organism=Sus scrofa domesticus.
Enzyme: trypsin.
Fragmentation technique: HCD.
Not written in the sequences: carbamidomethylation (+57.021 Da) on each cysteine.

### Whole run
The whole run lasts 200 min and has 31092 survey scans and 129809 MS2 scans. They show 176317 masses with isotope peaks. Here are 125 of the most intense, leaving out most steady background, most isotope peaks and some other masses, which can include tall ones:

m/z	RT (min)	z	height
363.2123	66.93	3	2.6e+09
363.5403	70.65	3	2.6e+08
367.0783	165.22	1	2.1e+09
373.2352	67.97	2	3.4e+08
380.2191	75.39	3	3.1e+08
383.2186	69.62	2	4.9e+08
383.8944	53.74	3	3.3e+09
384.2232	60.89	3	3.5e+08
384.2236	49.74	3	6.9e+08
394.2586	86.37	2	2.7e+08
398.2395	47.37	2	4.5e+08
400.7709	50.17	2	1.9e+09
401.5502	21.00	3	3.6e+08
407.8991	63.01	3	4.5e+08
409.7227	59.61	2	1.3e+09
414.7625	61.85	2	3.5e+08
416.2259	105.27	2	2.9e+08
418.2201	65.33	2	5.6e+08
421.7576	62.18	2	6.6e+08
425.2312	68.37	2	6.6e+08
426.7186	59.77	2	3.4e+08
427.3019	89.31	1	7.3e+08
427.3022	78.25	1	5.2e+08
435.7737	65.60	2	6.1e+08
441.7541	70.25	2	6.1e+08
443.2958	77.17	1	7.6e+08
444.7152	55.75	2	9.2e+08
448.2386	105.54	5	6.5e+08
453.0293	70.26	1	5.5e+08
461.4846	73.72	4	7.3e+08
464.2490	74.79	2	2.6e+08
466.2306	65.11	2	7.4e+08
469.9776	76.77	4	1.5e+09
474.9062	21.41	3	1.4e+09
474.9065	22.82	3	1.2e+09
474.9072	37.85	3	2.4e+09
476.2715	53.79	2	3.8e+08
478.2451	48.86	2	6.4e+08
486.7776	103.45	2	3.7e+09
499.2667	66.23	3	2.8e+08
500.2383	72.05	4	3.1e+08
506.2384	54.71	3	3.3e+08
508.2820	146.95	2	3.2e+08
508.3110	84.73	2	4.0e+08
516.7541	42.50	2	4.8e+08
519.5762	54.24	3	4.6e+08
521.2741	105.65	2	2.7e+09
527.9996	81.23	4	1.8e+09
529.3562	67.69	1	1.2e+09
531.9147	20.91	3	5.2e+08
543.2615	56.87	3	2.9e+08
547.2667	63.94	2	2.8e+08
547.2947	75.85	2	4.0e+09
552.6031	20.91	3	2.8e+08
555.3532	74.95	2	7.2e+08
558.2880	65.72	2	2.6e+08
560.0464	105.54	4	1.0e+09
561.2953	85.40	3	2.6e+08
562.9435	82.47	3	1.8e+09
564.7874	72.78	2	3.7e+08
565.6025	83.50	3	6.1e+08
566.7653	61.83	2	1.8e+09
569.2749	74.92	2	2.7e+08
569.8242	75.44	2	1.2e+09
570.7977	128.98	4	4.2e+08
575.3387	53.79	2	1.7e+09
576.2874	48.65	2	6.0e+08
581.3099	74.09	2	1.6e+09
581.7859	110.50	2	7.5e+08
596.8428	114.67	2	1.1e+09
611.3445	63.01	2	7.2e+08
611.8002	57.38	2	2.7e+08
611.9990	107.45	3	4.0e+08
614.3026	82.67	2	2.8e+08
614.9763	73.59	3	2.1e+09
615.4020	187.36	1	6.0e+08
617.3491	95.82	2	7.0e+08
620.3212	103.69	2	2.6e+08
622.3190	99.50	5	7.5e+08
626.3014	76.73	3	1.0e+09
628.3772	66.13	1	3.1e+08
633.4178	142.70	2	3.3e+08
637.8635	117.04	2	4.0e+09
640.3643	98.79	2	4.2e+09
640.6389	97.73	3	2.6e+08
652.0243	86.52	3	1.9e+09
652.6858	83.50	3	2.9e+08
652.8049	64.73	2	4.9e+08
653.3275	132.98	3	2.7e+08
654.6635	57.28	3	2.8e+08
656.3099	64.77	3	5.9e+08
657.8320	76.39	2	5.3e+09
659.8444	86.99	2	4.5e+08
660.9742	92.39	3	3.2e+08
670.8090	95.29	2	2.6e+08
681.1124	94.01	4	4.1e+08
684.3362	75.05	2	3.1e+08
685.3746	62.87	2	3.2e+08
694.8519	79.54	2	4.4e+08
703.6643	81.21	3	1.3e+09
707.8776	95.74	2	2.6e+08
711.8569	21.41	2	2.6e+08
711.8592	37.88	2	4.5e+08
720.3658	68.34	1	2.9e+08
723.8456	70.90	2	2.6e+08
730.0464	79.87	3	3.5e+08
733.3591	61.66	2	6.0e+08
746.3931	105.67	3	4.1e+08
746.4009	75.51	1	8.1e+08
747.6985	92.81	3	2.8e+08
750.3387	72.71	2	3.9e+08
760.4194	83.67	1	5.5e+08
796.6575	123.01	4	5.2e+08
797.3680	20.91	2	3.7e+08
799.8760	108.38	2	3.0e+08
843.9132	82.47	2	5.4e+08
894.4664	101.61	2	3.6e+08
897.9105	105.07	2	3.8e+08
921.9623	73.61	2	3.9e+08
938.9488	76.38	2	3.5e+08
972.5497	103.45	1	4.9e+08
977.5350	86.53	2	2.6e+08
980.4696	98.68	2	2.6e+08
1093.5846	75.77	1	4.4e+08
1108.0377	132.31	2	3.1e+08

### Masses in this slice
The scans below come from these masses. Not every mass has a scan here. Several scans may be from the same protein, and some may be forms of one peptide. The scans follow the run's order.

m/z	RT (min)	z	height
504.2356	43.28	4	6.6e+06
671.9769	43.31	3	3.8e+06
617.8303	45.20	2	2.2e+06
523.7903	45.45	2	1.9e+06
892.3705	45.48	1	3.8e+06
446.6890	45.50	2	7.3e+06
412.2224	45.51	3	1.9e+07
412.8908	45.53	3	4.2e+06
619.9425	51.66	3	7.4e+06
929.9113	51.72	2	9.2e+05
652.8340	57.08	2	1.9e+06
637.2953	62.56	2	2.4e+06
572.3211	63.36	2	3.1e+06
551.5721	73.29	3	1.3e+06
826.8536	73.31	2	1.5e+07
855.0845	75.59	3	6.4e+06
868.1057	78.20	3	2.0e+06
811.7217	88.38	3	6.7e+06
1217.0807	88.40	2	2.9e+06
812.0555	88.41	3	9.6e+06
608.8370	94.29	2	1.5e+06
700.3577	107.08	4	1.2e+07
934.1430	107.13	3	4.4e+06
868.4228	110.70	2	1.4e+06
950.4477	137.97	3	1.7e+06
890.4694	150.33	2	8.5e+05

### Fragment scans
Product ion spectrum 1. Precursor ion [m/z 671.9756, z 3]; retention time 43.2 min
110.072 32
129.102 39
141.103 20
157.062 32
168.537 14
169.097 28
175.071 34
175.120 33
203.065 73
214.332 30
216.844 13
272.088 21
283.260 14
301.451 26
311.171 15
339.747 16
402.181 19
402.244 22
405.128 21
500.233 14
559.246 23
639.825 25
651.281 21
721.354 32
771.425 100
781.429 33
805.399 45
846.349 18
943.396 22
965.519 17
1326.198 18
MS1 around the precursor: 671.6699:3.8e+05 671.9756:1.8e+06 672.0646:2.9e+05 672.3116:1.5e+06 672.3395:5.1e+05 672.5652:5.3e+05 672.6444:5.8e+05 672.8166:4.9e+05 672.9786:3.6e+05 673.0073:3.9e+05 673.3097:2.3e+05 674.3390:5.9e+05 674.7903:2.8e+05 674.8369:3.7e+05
Proposed sequence: SDSDPAYGQQGHPNAWKR - highly likely
Annotated peaks: {"H immonium": 110.072, "int PA-CO": 141.103, "int PA": 169.097, "a2": 175.071, "y1": 175.120, "b2": 203.065, "b3-H2O": 272.088, "b4": 405.128, "y11(2+)": 639.825, "y12(2+)": 721.354, "y6": 771.425, "y14(2+)": 805.399, "y8": 965.519}

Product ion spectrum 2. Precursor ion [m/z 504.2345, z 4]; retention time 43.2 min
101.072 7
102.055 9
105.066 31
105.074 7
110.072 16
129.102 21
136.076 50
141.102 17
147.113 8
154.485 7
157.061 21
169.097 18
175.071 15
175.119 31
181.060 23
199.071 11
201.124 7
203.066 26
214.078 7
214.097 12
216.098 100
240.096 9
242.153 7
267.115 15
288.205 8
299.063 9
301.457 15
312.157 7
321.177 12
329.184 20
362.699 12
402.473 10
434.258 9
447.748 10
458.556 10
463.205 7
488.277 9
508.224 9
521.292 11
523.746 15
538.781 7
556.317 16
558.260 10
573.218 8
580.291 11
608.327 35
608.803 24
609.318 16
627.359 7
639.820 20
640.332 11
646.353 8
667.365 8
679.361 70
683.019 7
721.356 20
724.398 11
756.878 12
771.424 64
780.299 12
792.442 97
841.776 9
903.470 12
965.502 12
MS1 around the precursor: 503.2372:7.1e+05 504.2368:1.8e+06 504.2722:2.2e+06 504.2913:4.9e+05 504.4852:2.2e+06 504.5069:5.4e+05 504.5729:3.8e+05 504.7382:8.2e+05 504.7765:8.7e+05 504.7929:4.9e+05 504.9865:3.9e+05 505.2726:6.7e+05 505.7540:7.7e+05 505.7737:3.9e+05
Same neutral mass as scan 1, at another charge and at about the same time. Shared peaks include scan 1's b2, y1, y6, y8, y11(2+) and y12(2+).
Proposed sequence: SDSDPAYGQQGHPNAWKR - highly likely
Annotated peaks: {"Q immonium": 101.072, "H immonium": 110.072, "Y immonium": 136.076, "a2": 175.071, "y1": 175.119, "b2": 203.066, "b6": 573.218, "y11(2+)": 639.820, "y12(2+)": 721.356, "y13(2+)": 756.878, "y6": 771.424, "y8": 965.502}

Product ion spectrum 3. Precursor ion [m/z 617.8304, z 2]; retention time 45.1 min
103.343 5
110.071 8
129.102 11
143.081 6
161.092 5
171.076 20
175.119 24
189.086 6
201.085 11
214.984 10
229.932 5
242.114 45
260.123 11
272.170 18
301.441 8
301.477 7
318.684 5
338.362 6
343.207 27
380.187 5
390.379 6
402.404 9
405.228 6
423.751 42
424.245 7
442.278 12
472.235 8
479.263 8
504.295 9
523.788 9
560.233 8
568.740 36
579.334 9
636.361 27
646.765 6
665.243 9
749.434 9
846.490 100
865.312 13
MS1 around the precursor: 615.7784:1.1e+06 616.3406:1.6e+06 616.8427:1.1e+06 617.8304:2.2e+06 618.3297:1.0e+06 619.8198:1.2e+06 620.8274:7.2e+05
Proposed sequence: STAEPLGHVPAR - almost certain
Annotated peaks: {"H immonium": 110.071, "a2": 161.092, "b2-H2O": 171.076, "y1": 175.119, "b2": 189.086, "int AE": 201.085, "b3-H2O": 242.114, "b3": 260.123, "y6(2+)": 318.684, "y3": 343.207, "y8(2+)": 423.751, "y4": 442.278, "y9-H2O(2+)": 479.263, "int PLGHV": 504.295, "y10(2+)": 523.788, "y5": 579.334, "y6": 636.361, "y7": 749.434, "y8": 846.490}

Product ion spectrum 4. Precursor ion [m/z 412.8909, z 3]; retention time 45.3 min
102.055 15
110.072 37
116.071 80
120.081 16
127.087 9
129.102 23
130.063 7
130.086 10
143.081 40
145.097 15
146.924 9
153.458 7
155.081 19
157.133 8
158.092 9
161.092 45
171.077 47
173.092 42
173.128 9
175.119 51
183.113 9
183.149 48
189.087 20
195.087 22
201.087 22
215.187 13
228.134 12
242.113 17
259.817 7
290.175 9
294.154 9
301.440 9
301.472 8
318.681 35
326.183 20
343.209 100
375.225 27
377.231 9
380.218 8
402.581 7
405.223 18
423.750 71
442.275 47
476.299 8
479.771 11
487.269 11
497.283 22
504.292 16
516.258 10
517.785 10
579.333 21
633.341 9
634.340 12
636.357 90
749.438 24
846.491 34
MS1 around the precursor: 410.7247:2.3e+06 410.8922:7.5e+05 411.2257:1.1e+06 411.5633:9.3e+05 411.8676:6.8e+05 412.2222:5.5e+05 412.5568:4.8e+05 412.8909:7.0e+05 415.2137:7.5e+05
Proposed sequence: STAEPLGHVPAR selected as M+2 - almost certain
Annotated peaks: {"E immonium": 102.055, "H immonium": 110.072, "int TA-CO": 145.097, "int TA-H2O": 155.081, "y1-NH3": 158.092, "a2": 161.092, "b2-H2O": 171.077, "int TA": 173.092, "y1": 175.119, "b2": 189.087, "int GH": 195.087, "int AE": 201.087, "b3-H2O": 242.113, "y5(2+)": 290.175, "int GHV": 294.154, "y6(2+)": 318.681, "y3-NH3": 326.183, "y3": 343.209, "y7(2+)": 375.225, "int PLGH": 405.223, "y8(2+)": 423.750, "y4": 442.275, "int PLGHV": 504.292, "y5": 579.333, "y6": 636.357, "y7": 749.438, "y8": 846.491}

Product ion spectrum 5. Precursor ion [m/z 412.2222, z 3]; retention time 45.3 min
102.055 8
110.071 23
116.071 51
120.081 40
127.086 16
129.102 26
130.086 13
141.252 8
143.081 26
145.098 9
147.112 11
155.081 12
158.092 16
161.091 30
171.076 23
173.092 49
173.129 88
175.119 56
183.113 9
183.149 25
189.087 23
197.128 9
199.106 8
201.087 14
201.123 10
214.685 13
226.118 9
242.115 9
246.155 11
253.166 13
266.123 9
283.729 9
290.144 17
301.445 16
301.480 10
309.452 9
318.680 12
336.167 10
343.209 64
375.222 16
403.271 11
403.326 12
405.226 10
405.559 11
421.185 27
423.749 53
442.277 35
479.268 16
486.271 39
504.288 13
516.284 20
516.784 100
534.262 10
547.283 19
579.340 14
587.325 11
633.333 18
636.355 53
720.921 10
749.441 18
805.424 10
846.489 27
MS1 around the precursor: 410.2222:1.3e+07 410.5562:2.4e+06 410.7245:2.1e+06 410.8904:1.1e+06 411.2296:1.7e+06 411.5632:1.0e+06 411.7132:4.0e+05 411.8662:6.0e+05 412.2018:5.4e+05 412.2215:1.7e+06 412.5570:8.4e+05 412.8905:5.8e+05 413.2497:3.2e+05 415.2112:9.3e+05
The same neutral mass as scan 3, at another charge and at about the same time. Recurring here: that scan's y3, y4, y5, y6, y6(2+), y7, y8 and y8(2+).
Proposed sequence: STAEPLGHVPAR - almost certain
Annotated peaks: {"E immonium": 102.055, "H immonium": 110.071, "y1-NH3": 158.092, "a2": 161.091, "b2-H2O": 171.076, "y1": 175.119, "b2": 189.087, "b3-H2O": 242.115, "y2": 246.155, "y6(2+)": 318.680, "y3": 343.209, "y7(2+)": 375.222, "int PLGH": 405.226, "y8(2+)": 423.749, "y4": 442.277, "y9-H2O(2+)": 479.268, "int PLGHV": 504.288, "y5": 579.340, "y6": 636.355, "y7": 749.441, "y8": 846.489}

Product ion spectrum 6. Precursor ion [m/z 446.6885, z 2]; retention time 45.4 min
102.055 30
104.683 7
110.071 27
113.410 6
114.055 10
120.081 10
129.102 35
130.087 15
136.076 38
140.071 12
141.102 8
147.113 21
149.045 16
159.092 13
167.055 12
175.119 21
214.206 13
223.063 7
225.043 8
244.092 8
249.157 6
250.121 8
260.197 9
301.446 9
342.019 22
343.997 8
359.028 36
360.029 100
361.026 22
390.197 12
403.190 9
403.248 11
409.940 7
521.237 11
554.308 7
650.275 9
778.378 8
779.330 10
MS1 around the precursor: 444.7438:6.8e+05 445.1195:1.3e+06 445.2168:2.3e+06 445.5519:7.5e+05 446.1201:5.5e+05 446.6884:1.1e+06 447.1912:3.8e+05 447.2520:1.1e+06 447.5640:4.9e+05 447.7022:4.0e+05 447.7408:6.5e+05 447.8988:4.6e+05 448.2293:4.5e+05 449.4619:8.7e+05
Proposed sequence: [Acetyl]-AEEMNEK - highly likely
Annotated peaks: {"E immonium": 102.055, "b1": 114.055, "y1-H2O": 129.102, "y1-NH3": 130.087, "y1": 147.113, "y3": 390.197, "y4": 521.237, "y5": 650.275, "y6": 779.330}

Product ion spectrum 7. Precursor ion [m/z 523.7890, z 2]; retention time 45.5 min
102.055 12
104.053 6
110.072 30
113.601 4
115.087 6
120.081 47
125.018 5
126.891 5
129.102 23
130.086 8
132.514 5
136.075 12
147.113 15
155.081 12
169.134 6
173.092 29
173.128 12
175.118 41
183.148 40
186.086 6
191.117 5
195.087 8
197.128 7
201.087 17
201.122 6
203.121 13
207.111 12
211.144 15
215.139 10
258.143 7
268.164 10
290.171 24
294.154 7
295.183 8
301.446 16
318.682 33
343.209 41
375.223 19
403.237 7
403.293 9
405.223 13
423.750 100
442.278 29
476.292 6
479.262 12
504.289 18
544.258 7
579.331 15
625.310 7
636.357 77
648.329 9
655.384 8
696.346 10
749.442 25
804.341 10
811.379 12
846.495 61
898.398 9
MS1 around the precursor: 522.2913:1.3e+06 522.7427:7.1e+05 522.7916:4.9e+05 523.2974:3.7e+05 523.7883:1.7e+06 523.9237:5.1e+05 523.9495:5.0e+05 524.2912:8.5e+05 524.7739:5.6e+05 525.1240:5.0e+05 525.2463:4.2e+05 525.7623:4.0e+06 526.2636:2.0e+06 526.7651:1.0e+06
Relative to scan 5, this peptide measures about 188.08 Da lighter. Recurring here: that scan's y4, y5, y6, y6(2+), y7, y7(2+), y8 and y8(2+).
Proposed sequence: AEPLGHVPAR - almost certain
Annotated peaks: {"E immonium": 102.055, "H immonium": 110.072, "int VP-CO": 169.134, "a2": 173.092, "y1": 175.118, "int PL-CO": 183.148, "int GH": 195.087, "int VP": 197.128, "b2": 201.087, "int PL": 211.144, "int PLG": 268.164, "y5(2+)": 290.171, "b6-H2O(2+)": 294.154, "y6(2+)": 318.682, "y3": 343.209, "y7(2+)": 375.223, "int PLGH": 405.223, "y8(2+)": 423.750, "y4": 442.278, "y9-H2O(2+)": 479.262, "int PLGHV": 504.289, "y5": 579.331, "y6": 636.357, "y7": 749.442, "y8": 846.495}

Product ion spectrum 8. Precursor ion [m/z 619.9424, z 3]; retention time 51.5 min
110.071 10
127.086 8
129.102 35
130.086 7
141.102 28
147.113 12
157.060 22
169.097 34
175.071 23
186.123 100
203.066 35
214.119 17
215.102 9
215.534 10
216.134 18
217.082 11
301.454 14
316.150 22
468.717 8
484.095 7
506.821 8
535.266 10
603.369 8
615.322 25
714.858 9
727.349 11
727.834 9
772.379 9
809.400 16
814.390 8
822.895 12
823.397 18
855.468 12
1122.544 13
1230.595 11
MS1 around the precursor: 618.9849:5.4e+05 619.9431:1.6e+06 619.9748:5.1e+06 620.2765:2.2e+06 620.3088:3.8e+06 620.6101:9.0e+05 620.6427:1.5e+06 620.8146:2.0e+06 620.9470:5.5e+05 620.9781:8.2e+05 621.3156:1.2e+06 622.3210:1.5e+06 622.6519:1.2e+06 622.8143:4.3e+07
Against scan 1, the neutral mass is about 156.10 Da lighter. Shared peaks include scan 1's b2. Moved by the same mass, divided by the ion's charge: scan 1's y6 to 615.322 (y5 here), y8 to 809.400 (y7 here), y14(2+) to 727.349 (y13(2+) here).
Proposed sequence: SDSDPAYGQQGHPNAWK - highly likely
Annotated peaks: {"H immonium": 110.071, "y1-H2O": 129.102, "y1-NH3": 130.086, "y1": 147.113, "a2": 175.071, "b2": 203.066, "y5": 615.322, "y13(2+)": 727.349, "y7": 809.400, "y10": 1122.544}

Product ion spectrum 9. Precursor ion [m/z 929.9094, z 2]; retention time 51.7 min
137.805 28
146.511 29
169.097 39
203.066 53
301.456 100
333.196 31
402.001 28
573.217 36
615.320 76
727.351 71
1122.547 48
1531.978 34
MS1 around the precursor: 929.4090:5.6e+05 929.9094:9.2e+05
Proposed sequence: SDSDPAYGQQGHPNAWK selected as M+1 - highly likely
Annotated peaks: {"int PA": 169.097, "b2": 203.066, "y2": 333.196, "b6": 573.217, "y5": 615.320, "y13(2+)": 727.351, "y10": 1122.547}

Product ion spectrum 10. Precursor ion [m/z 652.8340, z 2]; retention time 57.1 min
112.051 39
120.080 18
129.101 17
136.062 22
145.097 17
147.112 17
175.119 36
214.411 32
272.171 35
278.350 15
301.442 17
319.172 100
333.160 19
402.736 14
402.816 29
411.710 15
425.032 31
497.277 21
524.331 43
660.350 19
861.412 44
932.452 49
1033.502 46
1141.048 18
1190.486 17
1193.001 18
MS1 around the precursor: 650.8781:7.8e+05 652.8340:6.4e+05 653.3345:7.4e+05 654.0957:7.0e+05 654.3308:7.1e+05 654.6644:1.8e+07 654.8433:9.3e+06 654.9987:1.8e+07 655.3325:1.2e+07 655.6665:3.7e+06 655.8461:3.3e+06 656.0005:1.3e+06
Proposed sequence: ASITASNYPQPR - almost certain
Annotated peaks: {"y1": 175.119, "y2": 272.171, "y4": 497.277, "y5": 660.350, "y7": 861.412, "y8": 932.452, "b10": 1033.502}

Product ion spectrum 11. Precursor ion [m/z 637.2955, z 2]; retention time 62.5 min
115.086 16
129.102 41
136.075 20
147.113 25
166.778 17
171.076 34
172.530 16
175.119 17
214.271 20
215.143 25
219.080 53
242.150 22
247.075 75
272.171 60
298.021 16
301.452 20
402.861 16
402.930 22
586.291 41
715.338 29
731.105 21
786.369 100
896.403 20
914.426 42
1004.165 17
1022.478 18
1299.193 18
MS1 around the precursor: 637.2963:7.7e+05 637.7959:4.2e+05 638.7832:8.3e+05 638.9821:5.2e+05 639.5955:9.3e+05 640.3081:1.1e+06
Proposed sequence: DMLQAEGQEPR - almost certain
Annotated peaks: {"y1": 175.119, "a2": 219.080, "int LQ": 242.150, "b2": 247.075, "y2": 272.171, "y5": 586.291, "y6": 715.338, "y7": 786.369, "y8": 914.426}

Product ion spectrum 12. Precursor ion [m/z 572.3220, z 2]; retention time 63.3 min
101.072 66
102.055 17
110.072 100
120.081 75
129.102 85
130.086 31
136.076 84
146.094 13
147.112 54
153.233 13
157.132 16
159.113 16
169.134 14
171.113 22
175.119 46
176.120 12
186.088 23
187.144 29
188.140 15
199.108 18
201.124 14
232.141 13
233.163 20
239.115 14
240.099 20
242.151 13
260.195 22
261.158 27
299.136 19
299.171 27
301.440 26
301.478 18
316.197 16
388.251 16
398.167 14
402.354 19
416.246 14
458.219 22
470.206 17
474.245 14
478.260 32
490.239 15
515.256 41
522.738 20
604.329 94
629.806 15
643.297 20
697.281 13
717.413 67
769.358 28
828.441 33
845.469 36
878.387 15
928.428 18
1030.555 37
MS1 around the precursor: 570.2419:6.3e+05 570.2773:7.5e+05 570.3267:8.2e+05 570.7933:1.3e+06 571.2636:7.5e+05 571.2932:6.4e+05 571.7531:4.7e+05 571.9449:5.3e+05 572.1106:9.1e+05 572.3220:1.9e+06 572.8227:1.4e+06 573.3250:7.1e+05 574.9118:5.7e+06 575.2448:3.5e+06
Proposed sequence: LGQQLSEQLK - almost certain
Annotated peaks: {"Q immonium": 101.072, "E immonium": 102.055, "y1-H2O": 129.102, "y1-NH3": 130.086, "y1": 147.112, "b2": 171.113, "y2": 260.195, "b3": 299.171, "y3": 388.251, "y8-H2O(2+)": 478.260, "y5": 604.329, "y6": 717.413, "y7-NH3": 828.441, "y7": 845.469, "y9": 1030.555}

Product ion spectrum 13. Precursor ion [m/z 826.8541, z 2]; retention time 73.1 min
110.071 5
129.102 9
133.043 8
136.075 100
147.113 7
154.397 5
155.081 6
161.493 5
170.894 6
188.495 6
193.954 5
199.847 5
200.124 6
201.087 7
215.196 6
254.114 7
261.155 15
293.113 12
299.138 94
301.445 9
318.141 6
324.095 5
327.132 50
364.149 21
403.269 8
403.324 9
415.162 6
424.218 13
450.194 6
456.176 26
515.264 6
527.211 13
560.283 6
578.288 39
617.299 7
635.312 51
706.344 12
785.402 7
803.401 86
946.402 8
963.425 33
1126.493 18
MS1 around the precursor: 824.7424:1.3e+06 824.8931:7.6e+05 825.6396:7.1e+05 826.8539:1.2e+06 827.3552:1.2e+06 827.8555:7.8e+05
Proposed sequence: YYEAYCPAGPGYGGK - almost certain
Annotated peaks: {"y1-H2O": 129.102, "C(cam) immonium": 133.043, "Y immonium": 136.075, "y1": 147.113, "int GP": 155.081, "int EA": 201.087, "y3": 261.155, "int YE": 293.113, "a2": 299.138, "int PGY": 318.141, "b2": 327.132, "int YEA": 364.149, "y4": 424.218, "b3": 456.176, "b4": 527.211, "y6": 578.288, "y7": 635.312, "y8": 706.344, "y9": 803.401, "y10-NH3": 946.402, "y10": 963.425, "y11": 1126.493}

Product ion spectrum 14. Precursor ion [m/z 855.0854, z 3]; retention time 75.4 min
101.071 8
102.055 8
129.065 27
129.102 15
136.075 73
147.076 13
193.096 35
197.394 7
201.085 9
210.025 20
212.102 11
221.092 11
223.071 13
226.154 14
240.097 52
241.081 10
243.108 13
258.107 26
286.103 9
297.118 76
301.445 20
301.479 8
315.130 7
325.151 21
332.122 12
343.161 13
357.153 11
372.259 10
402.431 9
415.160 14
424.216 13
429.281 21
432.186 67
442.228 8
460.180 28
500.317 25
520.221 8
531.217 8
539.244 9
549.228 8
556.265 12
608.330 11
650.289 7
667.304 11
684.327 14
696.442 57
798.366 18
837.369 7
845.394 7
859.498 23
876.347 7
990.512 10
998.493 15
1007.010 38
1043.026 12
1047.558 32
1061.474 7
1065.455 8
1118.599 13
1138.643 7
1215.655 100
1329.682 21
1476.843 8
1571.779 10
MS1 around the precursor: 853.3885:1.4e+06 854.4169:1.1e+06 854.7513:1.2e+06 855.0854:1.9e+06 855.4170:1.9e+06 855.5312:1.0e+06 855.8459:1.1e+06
Proposed sequence: EQGYAPSGTVNQNPAGMYPVAGPKK selected as M+2 - almost certain
Annotated peaks: {"Q immonium": 101.071, "a1": 102.055, "int AG": 129.065, "y1-H2O": 129.102, "Y immonium": 136.075, "int GY-CO": 193.096, "int NP": 212.102, "int GY": 221.092, "int PK": 226.154, "b2-H2O": 240.097, "b2-NH3": 241.081, "int NQ": 243.108, "b2": 258.107, "b3-H2O": 297.118, "b3": 315.130, "int PSGT": 343.161, "int NQN": 357.153, "y3": 372.259, "y4": 429.281, "int PSGTV": 442.228, "b4-H2O": 460.180, "y5": 500.317, "int PAGMY": 520.221, "b5-H2O": 531.217, "b5": 549.228, "y12(2+)": 608.330, "y7": 696.442, "y8": 859.498, "y20-NH3(2+)": 998.493, "y20(2+)": 1007.010, "y10": 1047.558, "y11": 1118.599, "y12": 1215.655, "y13": 1329.682, "y15": 1571.779}

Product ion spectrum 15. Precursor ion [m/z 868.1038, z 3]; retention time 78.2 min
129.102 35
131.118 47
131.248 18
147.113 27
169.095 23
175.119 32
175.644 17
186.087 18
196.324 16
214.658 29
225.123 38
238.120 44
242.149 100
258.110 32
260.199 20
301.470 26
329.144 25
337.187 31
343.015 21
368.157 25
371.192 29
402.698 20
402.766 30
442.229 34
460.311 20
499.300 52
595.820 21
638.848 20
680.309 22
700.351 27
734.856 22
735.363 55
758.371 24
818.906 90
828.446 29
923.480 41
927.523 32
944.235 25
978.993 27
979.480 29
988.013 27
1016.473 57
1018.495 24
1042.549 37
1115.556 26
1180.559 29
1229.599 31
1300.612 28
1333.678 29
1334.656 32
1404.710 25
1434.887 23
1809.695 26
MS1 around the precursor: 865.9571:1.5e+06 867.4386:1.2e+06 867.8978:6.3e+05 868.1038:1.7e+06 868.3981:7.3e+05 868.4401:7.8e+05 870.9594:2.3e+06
Proposed sequence: LQEANAQLAEQAGPHDVEVTPVQR selected as M+2 - about even / LQEAN[Deamidated]AQLAEQAGPHDVEVTPVQR selected as M+1 - less likely / LQEANAQ[Deamidated]LAEQAGPHDVEVTPVQR selected as M+1 - less likely
Either deamidation, or the instrument picked a heavier isotope.
Annotated peaks for the leading candidate: {"y1": 175.119, "b2-NH3": 225.123, "b2": 242.149, "int QEA": 329.144, "b3": 371.192, "b4": 442.229, "y4": 499.300, "y14-NH3(2+)": 758.371, "y7": 828.446, "y17(2+)": 923.480, "y8": 927.523, "y18-NH3(2+)": 978.993, "y9": 1042.549, "y21(2+)": 1115.556, "y12": 1333.678, "y13": 1404.710}

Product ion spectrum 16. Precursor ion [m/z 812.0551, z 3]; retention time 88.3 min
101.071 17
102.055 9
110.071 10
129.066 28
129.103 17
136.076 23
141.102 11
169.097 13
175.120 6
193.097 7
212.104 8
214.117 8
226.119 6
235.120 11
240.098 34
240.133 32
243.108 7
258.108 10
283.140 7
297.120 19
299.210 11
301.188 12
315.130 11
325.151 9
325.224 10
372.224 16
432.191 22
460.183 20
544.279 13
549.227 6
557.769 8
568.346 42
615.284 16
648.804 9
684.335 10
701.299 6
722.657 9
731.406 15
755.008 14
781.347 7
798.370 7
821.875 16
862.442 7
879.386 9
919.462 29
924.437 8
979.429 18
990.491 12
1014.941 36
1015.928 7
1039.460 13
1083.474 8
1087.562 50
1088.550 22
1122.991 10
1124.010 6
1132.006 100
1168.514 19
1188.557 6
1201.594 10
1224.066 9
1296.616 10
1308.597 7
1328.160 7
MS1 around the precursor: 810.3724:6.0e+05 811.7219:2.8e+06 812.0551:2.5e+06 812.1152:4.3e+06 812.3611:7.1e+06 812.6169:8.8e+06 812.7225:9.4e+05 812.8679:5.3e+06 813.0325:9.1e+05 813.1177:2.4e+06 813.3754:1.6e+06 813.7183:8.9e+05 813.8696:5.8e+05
Proposed sequence: EQGYAPSGTVNQNPAGMYPVAGPK selected as M+1 - highly likely
Annotated peaks: {"Q immonium": 101.071, "a1": 102.055, "y1-H2O": 129.103, "Y immonium": 136.076, "int PAG": 226.119, "b2-H2O": 240.098, "b2": 258.108, "int NPA": 283.140, "b3-H2O": 297.120, "y3": 301.188, "b3": 315.130, "y4": 372.224, "b4-H2O": 460.183, "y11(2+)": 544.279, "b5": 549.227, "y6": 568.346, "y7": 731.406, "y8": 862.442, "y9": 919.462, "y10": 990.491, "y11": 1087.562, "y22(2+)": 1088.550, "y12": 1201.594}

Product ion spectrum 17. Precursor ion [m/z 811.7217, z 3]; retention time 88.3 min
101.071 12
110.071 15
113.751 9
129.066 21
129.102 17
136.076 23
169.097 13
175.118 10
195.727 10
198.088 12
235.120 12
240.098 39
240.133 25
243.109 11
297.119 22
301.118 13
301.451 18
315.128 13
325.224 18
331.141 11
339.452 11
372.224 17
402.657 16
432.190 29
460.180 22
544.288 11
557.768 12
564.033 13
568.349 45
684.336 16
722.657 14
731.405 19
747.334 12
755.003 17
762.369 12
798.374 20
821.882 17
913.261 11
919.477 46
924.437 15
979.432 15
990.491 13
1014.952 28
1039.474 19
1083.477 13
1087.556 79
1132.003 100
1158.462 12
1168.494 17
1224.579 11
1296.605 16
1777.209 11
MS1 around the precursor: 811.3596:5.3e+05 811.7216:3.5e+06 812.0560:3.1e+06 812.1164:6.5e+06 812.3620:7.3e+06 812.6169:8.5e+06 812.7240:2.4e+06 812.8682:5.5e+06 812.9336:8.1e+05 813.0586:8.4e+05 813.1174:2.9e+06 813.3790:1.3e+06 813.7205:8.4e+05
Proposed sequence: EQGYAPSGTVNQNPAGMYPVAGPK - highly likely
Annotated peaks: {"Q immonium": 101.071, "y1-H2O": 129.102, "Y immonium": 136.076, "b2-H2O": 240.098, "b3-H2O": 297.119, "b3": 315.128, "y4": 372.224, "b4-H2O": 460.180, "y11(2+)": 544.288, "y6": 568.349, "y7": 731.405, "y9": 919.477, "y10": 990.491, "y11": 1087.556}

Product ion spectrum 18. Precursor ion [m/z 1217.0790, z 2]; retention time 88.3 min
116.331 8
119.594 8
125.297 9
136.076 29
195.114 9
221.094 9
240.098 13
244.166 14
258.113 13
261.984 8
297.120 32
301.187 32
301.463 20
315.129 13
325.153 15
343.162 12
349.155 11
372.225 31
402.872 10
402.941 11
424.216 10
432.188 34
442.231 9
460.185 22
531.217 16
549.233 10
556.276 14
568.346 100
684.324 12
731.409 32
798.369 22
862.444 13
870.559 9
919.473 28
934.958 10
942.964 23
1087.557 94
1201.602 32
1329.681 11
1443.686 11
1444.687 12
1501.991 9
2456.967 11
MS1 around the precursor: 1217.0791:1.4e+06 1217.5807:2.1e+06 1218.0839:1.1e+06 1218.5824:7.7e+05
Same neutral mass as scan 17, at another charge and at about the same time. Recurring here: scan 17's b3, y4, y6, y7, y9 and y11.
Proposed sequence: EQGYAPSGTVNQNPAGMYPVAGPK - almost certain
Annotated peaks: {"Y immonium": 136.076, "int GY": 221.094, "b2-H2O": 240.098, "y2": 244.166, "b2": 258.113, "b3-H2O": 297.120, "y3": 301.187, "b3": 315.129, "int PSGT": 343.162, "y4": 372.225, "int PSGTV": 442.231, "b4-H2O": 460.185, "b5-H2O": 531.217, "b5": 549.233, "int PSGTVN": 556.276, "y6": 568.346, "y7": 731.409, "y8": 862.444, "y9": 919.473, "y19(2+)": 942.964, "y11": 1087.557, "y12": 1201.602, "y13": 1329.681, "y14": 1443.686, "y14 13C": 1444.687}

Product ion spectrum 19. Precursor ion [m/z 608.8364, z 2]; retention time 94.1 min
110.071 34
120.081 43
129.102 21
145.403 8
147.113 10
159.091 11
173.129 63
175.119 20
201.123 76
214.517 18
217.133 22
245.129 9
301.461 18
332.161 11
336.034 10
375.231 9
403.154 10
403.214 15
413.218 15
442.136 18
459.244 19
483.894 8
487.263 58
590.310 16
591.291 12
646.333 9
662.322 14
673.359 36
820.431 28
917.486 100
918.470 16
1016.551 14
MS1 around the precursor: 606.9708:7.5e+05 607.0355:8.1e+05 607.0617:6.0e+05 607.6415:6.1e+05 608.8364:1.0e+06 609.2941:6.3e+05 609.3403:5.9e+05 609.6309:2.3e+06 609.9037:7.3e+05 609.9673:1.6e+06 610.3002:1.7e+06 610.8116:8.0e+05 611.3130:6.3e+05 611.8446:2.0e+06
Proposed sequence: TVVPFSVPGASR - almost certain
Annotated peaks: {"F immonium": 120.081, "a2": 173.129, "y1": 175.119, "b2": 201.123, "int PF-CO": 217.133, "int PF": 245.129, "int PFS": 332.161, "y9(2+)": 459.244, "y5": 487.263, "y7": 673.359, "y8": 820.431, "y9": 917.486, "y10": 1016.551}

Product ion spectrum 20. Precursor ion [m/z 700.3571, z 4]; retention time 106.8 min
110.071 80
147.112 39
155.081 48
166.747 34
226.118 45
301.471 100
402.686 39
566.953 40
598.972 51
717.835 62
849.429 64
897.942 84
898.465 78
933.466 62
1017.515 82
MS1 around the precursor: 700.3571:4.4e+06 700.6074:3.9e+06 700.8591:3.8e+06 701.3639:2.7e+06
Proposed sequence: GGQTGPLGPPAAPPSFRPEDELEHLTK - about even
Annotated peaks: {"H immonium": 110.071, "y1": 147.112, "int GP": 155.081, "y15(3+)": 598.972, "y14(2+)": 849.429, "y15(2+)": 897.942, "b11": 933.466, "y18(2+)": 1017.515}

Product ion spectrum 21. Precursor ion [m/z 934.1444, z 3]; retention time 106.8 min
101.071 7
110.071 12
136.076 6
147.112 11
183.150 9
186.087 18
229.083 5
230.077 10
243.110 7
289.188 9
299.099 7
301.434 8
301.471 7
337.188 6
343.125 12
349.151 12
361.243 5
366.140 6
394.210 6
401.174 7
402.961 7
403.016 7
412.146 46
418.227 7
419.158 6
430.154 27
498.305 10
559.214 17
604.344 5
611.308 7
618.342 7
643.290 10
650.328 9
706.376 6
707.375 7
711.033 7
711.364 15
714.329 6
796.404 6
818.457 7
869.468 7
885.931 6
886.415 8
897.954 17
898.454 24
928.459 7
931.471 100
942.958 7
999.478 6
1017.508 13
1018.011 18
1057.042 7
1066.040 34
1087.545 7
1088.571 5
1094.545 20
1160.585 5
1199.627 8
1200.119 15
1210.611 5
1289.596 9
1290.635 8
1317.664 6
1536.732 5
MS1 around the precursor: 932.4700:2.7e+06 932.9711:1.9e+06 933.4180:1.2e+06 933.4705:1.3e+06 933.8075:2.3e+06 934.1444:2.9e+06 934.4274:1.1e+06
Proposed sequence: GGQTGPLGPPAAPPSFRPEDELEHLTK selected as M+2 - highly likely
Annotated peaks: {"Q immonium": 101.071, "H immonium": 110.071, "y1": 147.112, "b3": 243.110, "int PPAA": 337.188, "y3": 361.243, "b5": 401.174, "y4": 498.305, "b7": 611.308, "b8-H2O": 650.328, "y7": 869.468, "y15(2+)": 897.954, "y15(2+) 13C": 898.454, "y18(2+)": 1017.508, "y18(2+) 13C": 1018.011, "y19-H2O(2+)": 1057.042, "y19(2+)": 1066.040, "y20(2+)": 1094.545, "y22(2+)": 1199.627, "y22(2+) 13C": 1200.119, "y10": 1210.611, "b26-H2O(2+)": 1317.664}

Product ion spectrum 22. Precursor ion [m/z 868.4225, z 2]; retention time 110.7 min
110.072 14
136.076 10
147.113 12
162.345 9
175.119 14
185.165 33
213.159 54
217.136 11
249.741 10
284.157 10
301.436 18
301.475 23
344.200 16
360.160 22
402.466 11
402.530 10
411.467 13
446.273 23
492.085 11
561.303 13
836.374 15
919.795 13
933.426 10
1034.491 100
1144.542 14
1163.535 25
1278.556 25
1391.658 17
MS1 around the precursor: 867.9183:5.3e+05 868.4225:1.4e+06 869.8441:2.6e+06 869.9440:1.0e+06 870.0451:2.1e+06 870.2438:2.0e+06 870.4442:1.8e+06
Proposed sequence: VLMLDEPTSGMDAISR selected as M+1 - almost certain
Annotated peaks: {"y1": 175.119, "a2": 185.165, "b2": 213.159, "b3": 344.200, "int MLD": 360.160, "y4": 446.273, "y5": 561.303, "y10": 1034.491, "y11": 1163.535, "y12": 1278.556, "y13": 1391.658}

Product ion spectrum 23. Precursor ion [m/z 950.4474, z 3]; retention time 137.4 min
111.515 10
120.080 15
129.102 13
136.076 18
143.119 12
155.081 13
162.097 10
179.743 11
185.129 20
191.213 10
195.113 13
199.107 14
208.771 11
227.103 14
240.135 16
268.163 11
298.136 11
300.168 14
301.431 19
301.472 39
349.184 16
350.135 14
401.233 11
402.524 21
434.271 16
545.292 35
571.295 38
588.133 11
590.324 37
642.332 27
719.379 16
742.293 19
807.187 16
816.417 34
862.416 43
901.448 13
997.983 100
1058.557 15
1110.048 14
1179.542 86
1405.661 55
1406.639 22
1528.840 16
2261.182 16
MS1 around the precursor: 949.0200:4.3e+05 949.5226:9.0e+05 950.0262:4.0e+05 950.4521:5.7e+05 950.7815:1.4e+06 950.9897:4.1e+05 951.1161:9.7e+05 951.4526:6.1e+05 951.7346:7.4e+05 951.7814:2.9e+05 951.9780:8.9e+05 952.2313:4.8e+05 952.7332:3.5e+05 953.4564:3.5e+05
Proposed sequence: GGMDYAFIPPPGLQPEPGYGYAPNQGR - highly likely
Annotated peaks: {"F immonium": 120.080, "Y immonium": 136.076, "int PG": 155.081, "int PP": 195.113, "int PE-CO": 199.107, "int PE": 227.103, "int DYA": 350.135, "y5": 571.295, "y6": 642.332, "b7": 742.293, "y8": 862.416, "y19(2+)": 997.983, "y11": 1179.542, "y13": 1405.661}

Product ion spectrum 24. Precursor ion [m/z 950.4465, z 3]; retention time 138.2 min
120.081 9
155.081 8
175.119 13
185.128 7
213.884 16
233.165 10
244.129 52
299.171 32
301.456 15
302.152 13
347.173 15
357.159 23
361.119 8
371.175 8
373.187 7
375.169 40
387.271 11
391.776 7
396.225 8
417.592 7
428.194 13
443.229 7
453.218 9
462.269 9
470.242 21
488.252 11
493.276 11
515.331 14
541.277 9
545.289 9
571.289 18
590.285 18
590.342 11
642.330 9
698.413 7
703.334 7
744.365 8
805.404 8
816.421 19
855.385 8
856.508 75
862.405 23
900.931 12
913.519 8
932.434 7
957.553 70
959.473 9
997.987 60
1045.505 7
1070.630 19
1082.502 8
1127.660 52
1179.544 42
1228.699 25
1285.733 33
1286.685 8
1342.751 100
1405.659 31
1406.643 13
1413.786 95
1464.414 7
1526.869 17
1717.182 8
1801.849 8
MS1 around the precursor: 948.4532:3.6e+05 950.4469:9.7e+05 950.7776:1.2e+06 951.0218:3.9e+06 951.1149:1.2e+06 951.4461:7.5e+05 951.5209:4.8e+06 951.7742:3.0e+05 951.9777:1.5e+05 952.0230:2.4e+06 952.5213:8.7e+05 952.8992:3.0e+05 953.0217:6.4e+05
Same precursor as scan 23. Shared peaks include scan 23's y5, y6, y8, y11, y13 and y19(2+).
Proposed sequence: GGMDYAFIPPPGLQPEPGYGYAPNQGR - highly likely
Annotated peaks: {"F immonium": 120.081, "y1": 175.119, "int GLQ": 299.171, "b4": 361.119, "int PGLQ": 396.225, "int PPPGL": 462.269, "int PPGLQ": 493.276, "y5": 571.289, "y11(2+)": 590.285, "y6": 642.330, "y13(2+)": 703.334, "y7": 805.404, "b8": 855.385, "y8": 862.405, "y17(2+)": 900.931, "y19(2+)": 997.987, "y10": 1082.502, "y11": 1179.544, "y13": 1405.659}
Apparently also in the isolation window: SVGMIAGGTGITPMLQVIR, charge 2, m/z 951.02; its peaks: b3 244.129, b4 375.169, y3 387.271, b5 488.252, y4 515.331, y7 856.508, y8 957.553, y10 1127.660, y11 1228.699, y12 1285.733, y13 1342.751, y14 1413.786, y15 1526.869

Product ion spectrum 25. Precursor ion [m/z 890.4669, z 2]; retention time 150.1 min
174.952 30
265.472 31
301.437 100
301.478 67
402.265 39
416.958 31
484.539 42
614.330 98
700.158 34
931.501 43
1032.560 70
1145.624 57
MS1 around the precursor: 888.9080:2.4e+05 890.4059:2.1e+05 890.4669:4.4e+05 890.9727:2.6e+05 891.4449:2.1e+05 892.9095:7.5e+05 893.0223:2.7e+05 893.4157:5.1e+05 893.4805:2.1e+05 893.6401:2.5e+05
Proposed sequence: TTTLSMLTGLFPPTSGR - highly likely
Annotated peaks: {"y6": 614.330, "y9": 931.501, "y10": 1032.560, "y11": 1145.624}

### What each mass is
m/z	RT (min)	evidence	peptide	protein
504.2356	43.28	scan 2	SDSDPAYGQQGHPNAWKR	LIM domain containing preferred translocation partner in lipoma (A0A8D1D2G4)
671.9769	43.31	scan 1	SDSDPAYGQQGHPNAWKR	LIM domain containing preferred translocation partner in lipoma (A0A8D1D2G4)
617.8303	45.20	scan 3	STAEPLGHVPAR	LIM domain containing preferred translocation partner in lipoma (A0A8D1D2G4)
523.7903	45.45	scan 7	AEPLGHVPAR	LIM domain containing preferred translocation partner in lipoma (A0A8D1D2G4)
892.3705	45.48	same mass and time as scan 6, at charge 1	[Acetyl]-AEEMNEK	CAV1
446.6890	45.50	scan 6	[Acetyl]-AEEMNEK	CAV1
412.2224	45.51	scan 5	STAEPLGHVPAR	LIM domain containing preferred translocation partner in lipoma (A0A8D1D2G4)
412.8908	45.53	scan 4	STAEPLGHVPAR selected as M+2	LIM domain containing preferred translocation partner in lipoma (A0A8D1D2G4)
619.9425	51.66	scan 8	SDSDPAYGQQGHPNAWK	LIM domain containing preferred translocation partner in lipoma (A0A8D1D2G4)
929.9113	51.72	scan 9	SDSDPAYGQQGHPNAWK selected as M+1	LIM domain containing preferred translocation partner in lipoma (A0A8D1D2G4)
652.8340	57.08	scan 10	ASITASNYPQPR	ABCA3
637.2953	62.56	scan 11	DMLQAEGQEPR	ABCA3
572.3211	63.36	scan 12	LGQQLSEQLK	ABCA3
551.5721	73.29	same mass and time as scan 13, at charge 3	YYEAYCPAGPGYGGK	LIM domain containing preferred translocation partner in lipoma (A0A8D1D2G4)
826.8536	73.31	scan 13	YYEAYCPAGPGYGGK	LIM domain containing preferred translocation partner in lipoma (A0A8D1D2G4)
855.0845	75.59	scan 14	EQGYAPSGTVNQNPAGMYPVAGPKK selected as M+2	LIM domain containing preferred translocation partner in lipoma (A0A8D1D2G4)
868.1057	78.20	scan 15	LQEANAQLAEQAGPHDVEVTPVQR selected as M+2 (uncertain)	LLGL1
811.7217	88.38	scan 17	EQGYAPSGTVNQNPAGMYPVAGPK	LIM domain containing preferred translocation partner in lipoma (A0A8D1D2G4)
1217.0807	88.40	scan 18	EQGYAPSGTVNQNPAGMYPVAGPK	LIM domain containing preferred translocation partner in lipoma (A0A8D1D2G4)
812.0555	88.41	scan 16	EQGYAPSGTVNQNPAGMYPVAGPK selected as M+1	LIM domain containing preferred translocation partner in lipoma (A0A8D1D2G4)
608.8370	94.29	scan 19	TVVPFSVPGASR	ABCA3
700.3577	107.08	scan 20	GGQTGPLGPPAAPPSFRPEDELEHLTK (uncertain)	LIM domain containing preferred translocation partner in lipoma (A0A8D1D2G4), if the peptide is right
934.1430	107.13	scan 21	GGQTGPLGPPAAPPSFRPEDELEHLTK selected as M+2	LIM domain containing preferred translocation partner in lipoma (A0A8D1D2G4)
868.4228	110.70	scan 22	VLMLDEPTSGMDAISR selected as M+1	ABCA3
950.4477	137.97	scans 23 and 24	GGMDYAFIPPPGLQPEPGYGYAPNQGR	LIM domain containing preferred translocation partner in lipoma (A0A8D1D2G4)
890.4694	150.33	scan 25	TTTLSMLTGLFPPTSGR	ABCA3

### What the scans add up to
- Scans 1, 2, 3, 4, 5, 7, 8, 9, 13, 14, 16, 17, 18, 21, 23 and 24: 9 peptides of LIM domain containing preferred translocation partner in lipoma (A0A8D1D2G4). These scans cover residues 11-22, 272-356 and 375-401 of its 615 residues. Scan 20 may belong here too.
- Scans 10, 11, 12, 19, 22 and 25: 6 peptides of ATP binding cassette subfamily A member 3 (ABCA3, A0A287AN35). These scans cover residues 572-588, 684-699, 965-997 and 1069-1080 of its 1787 residues.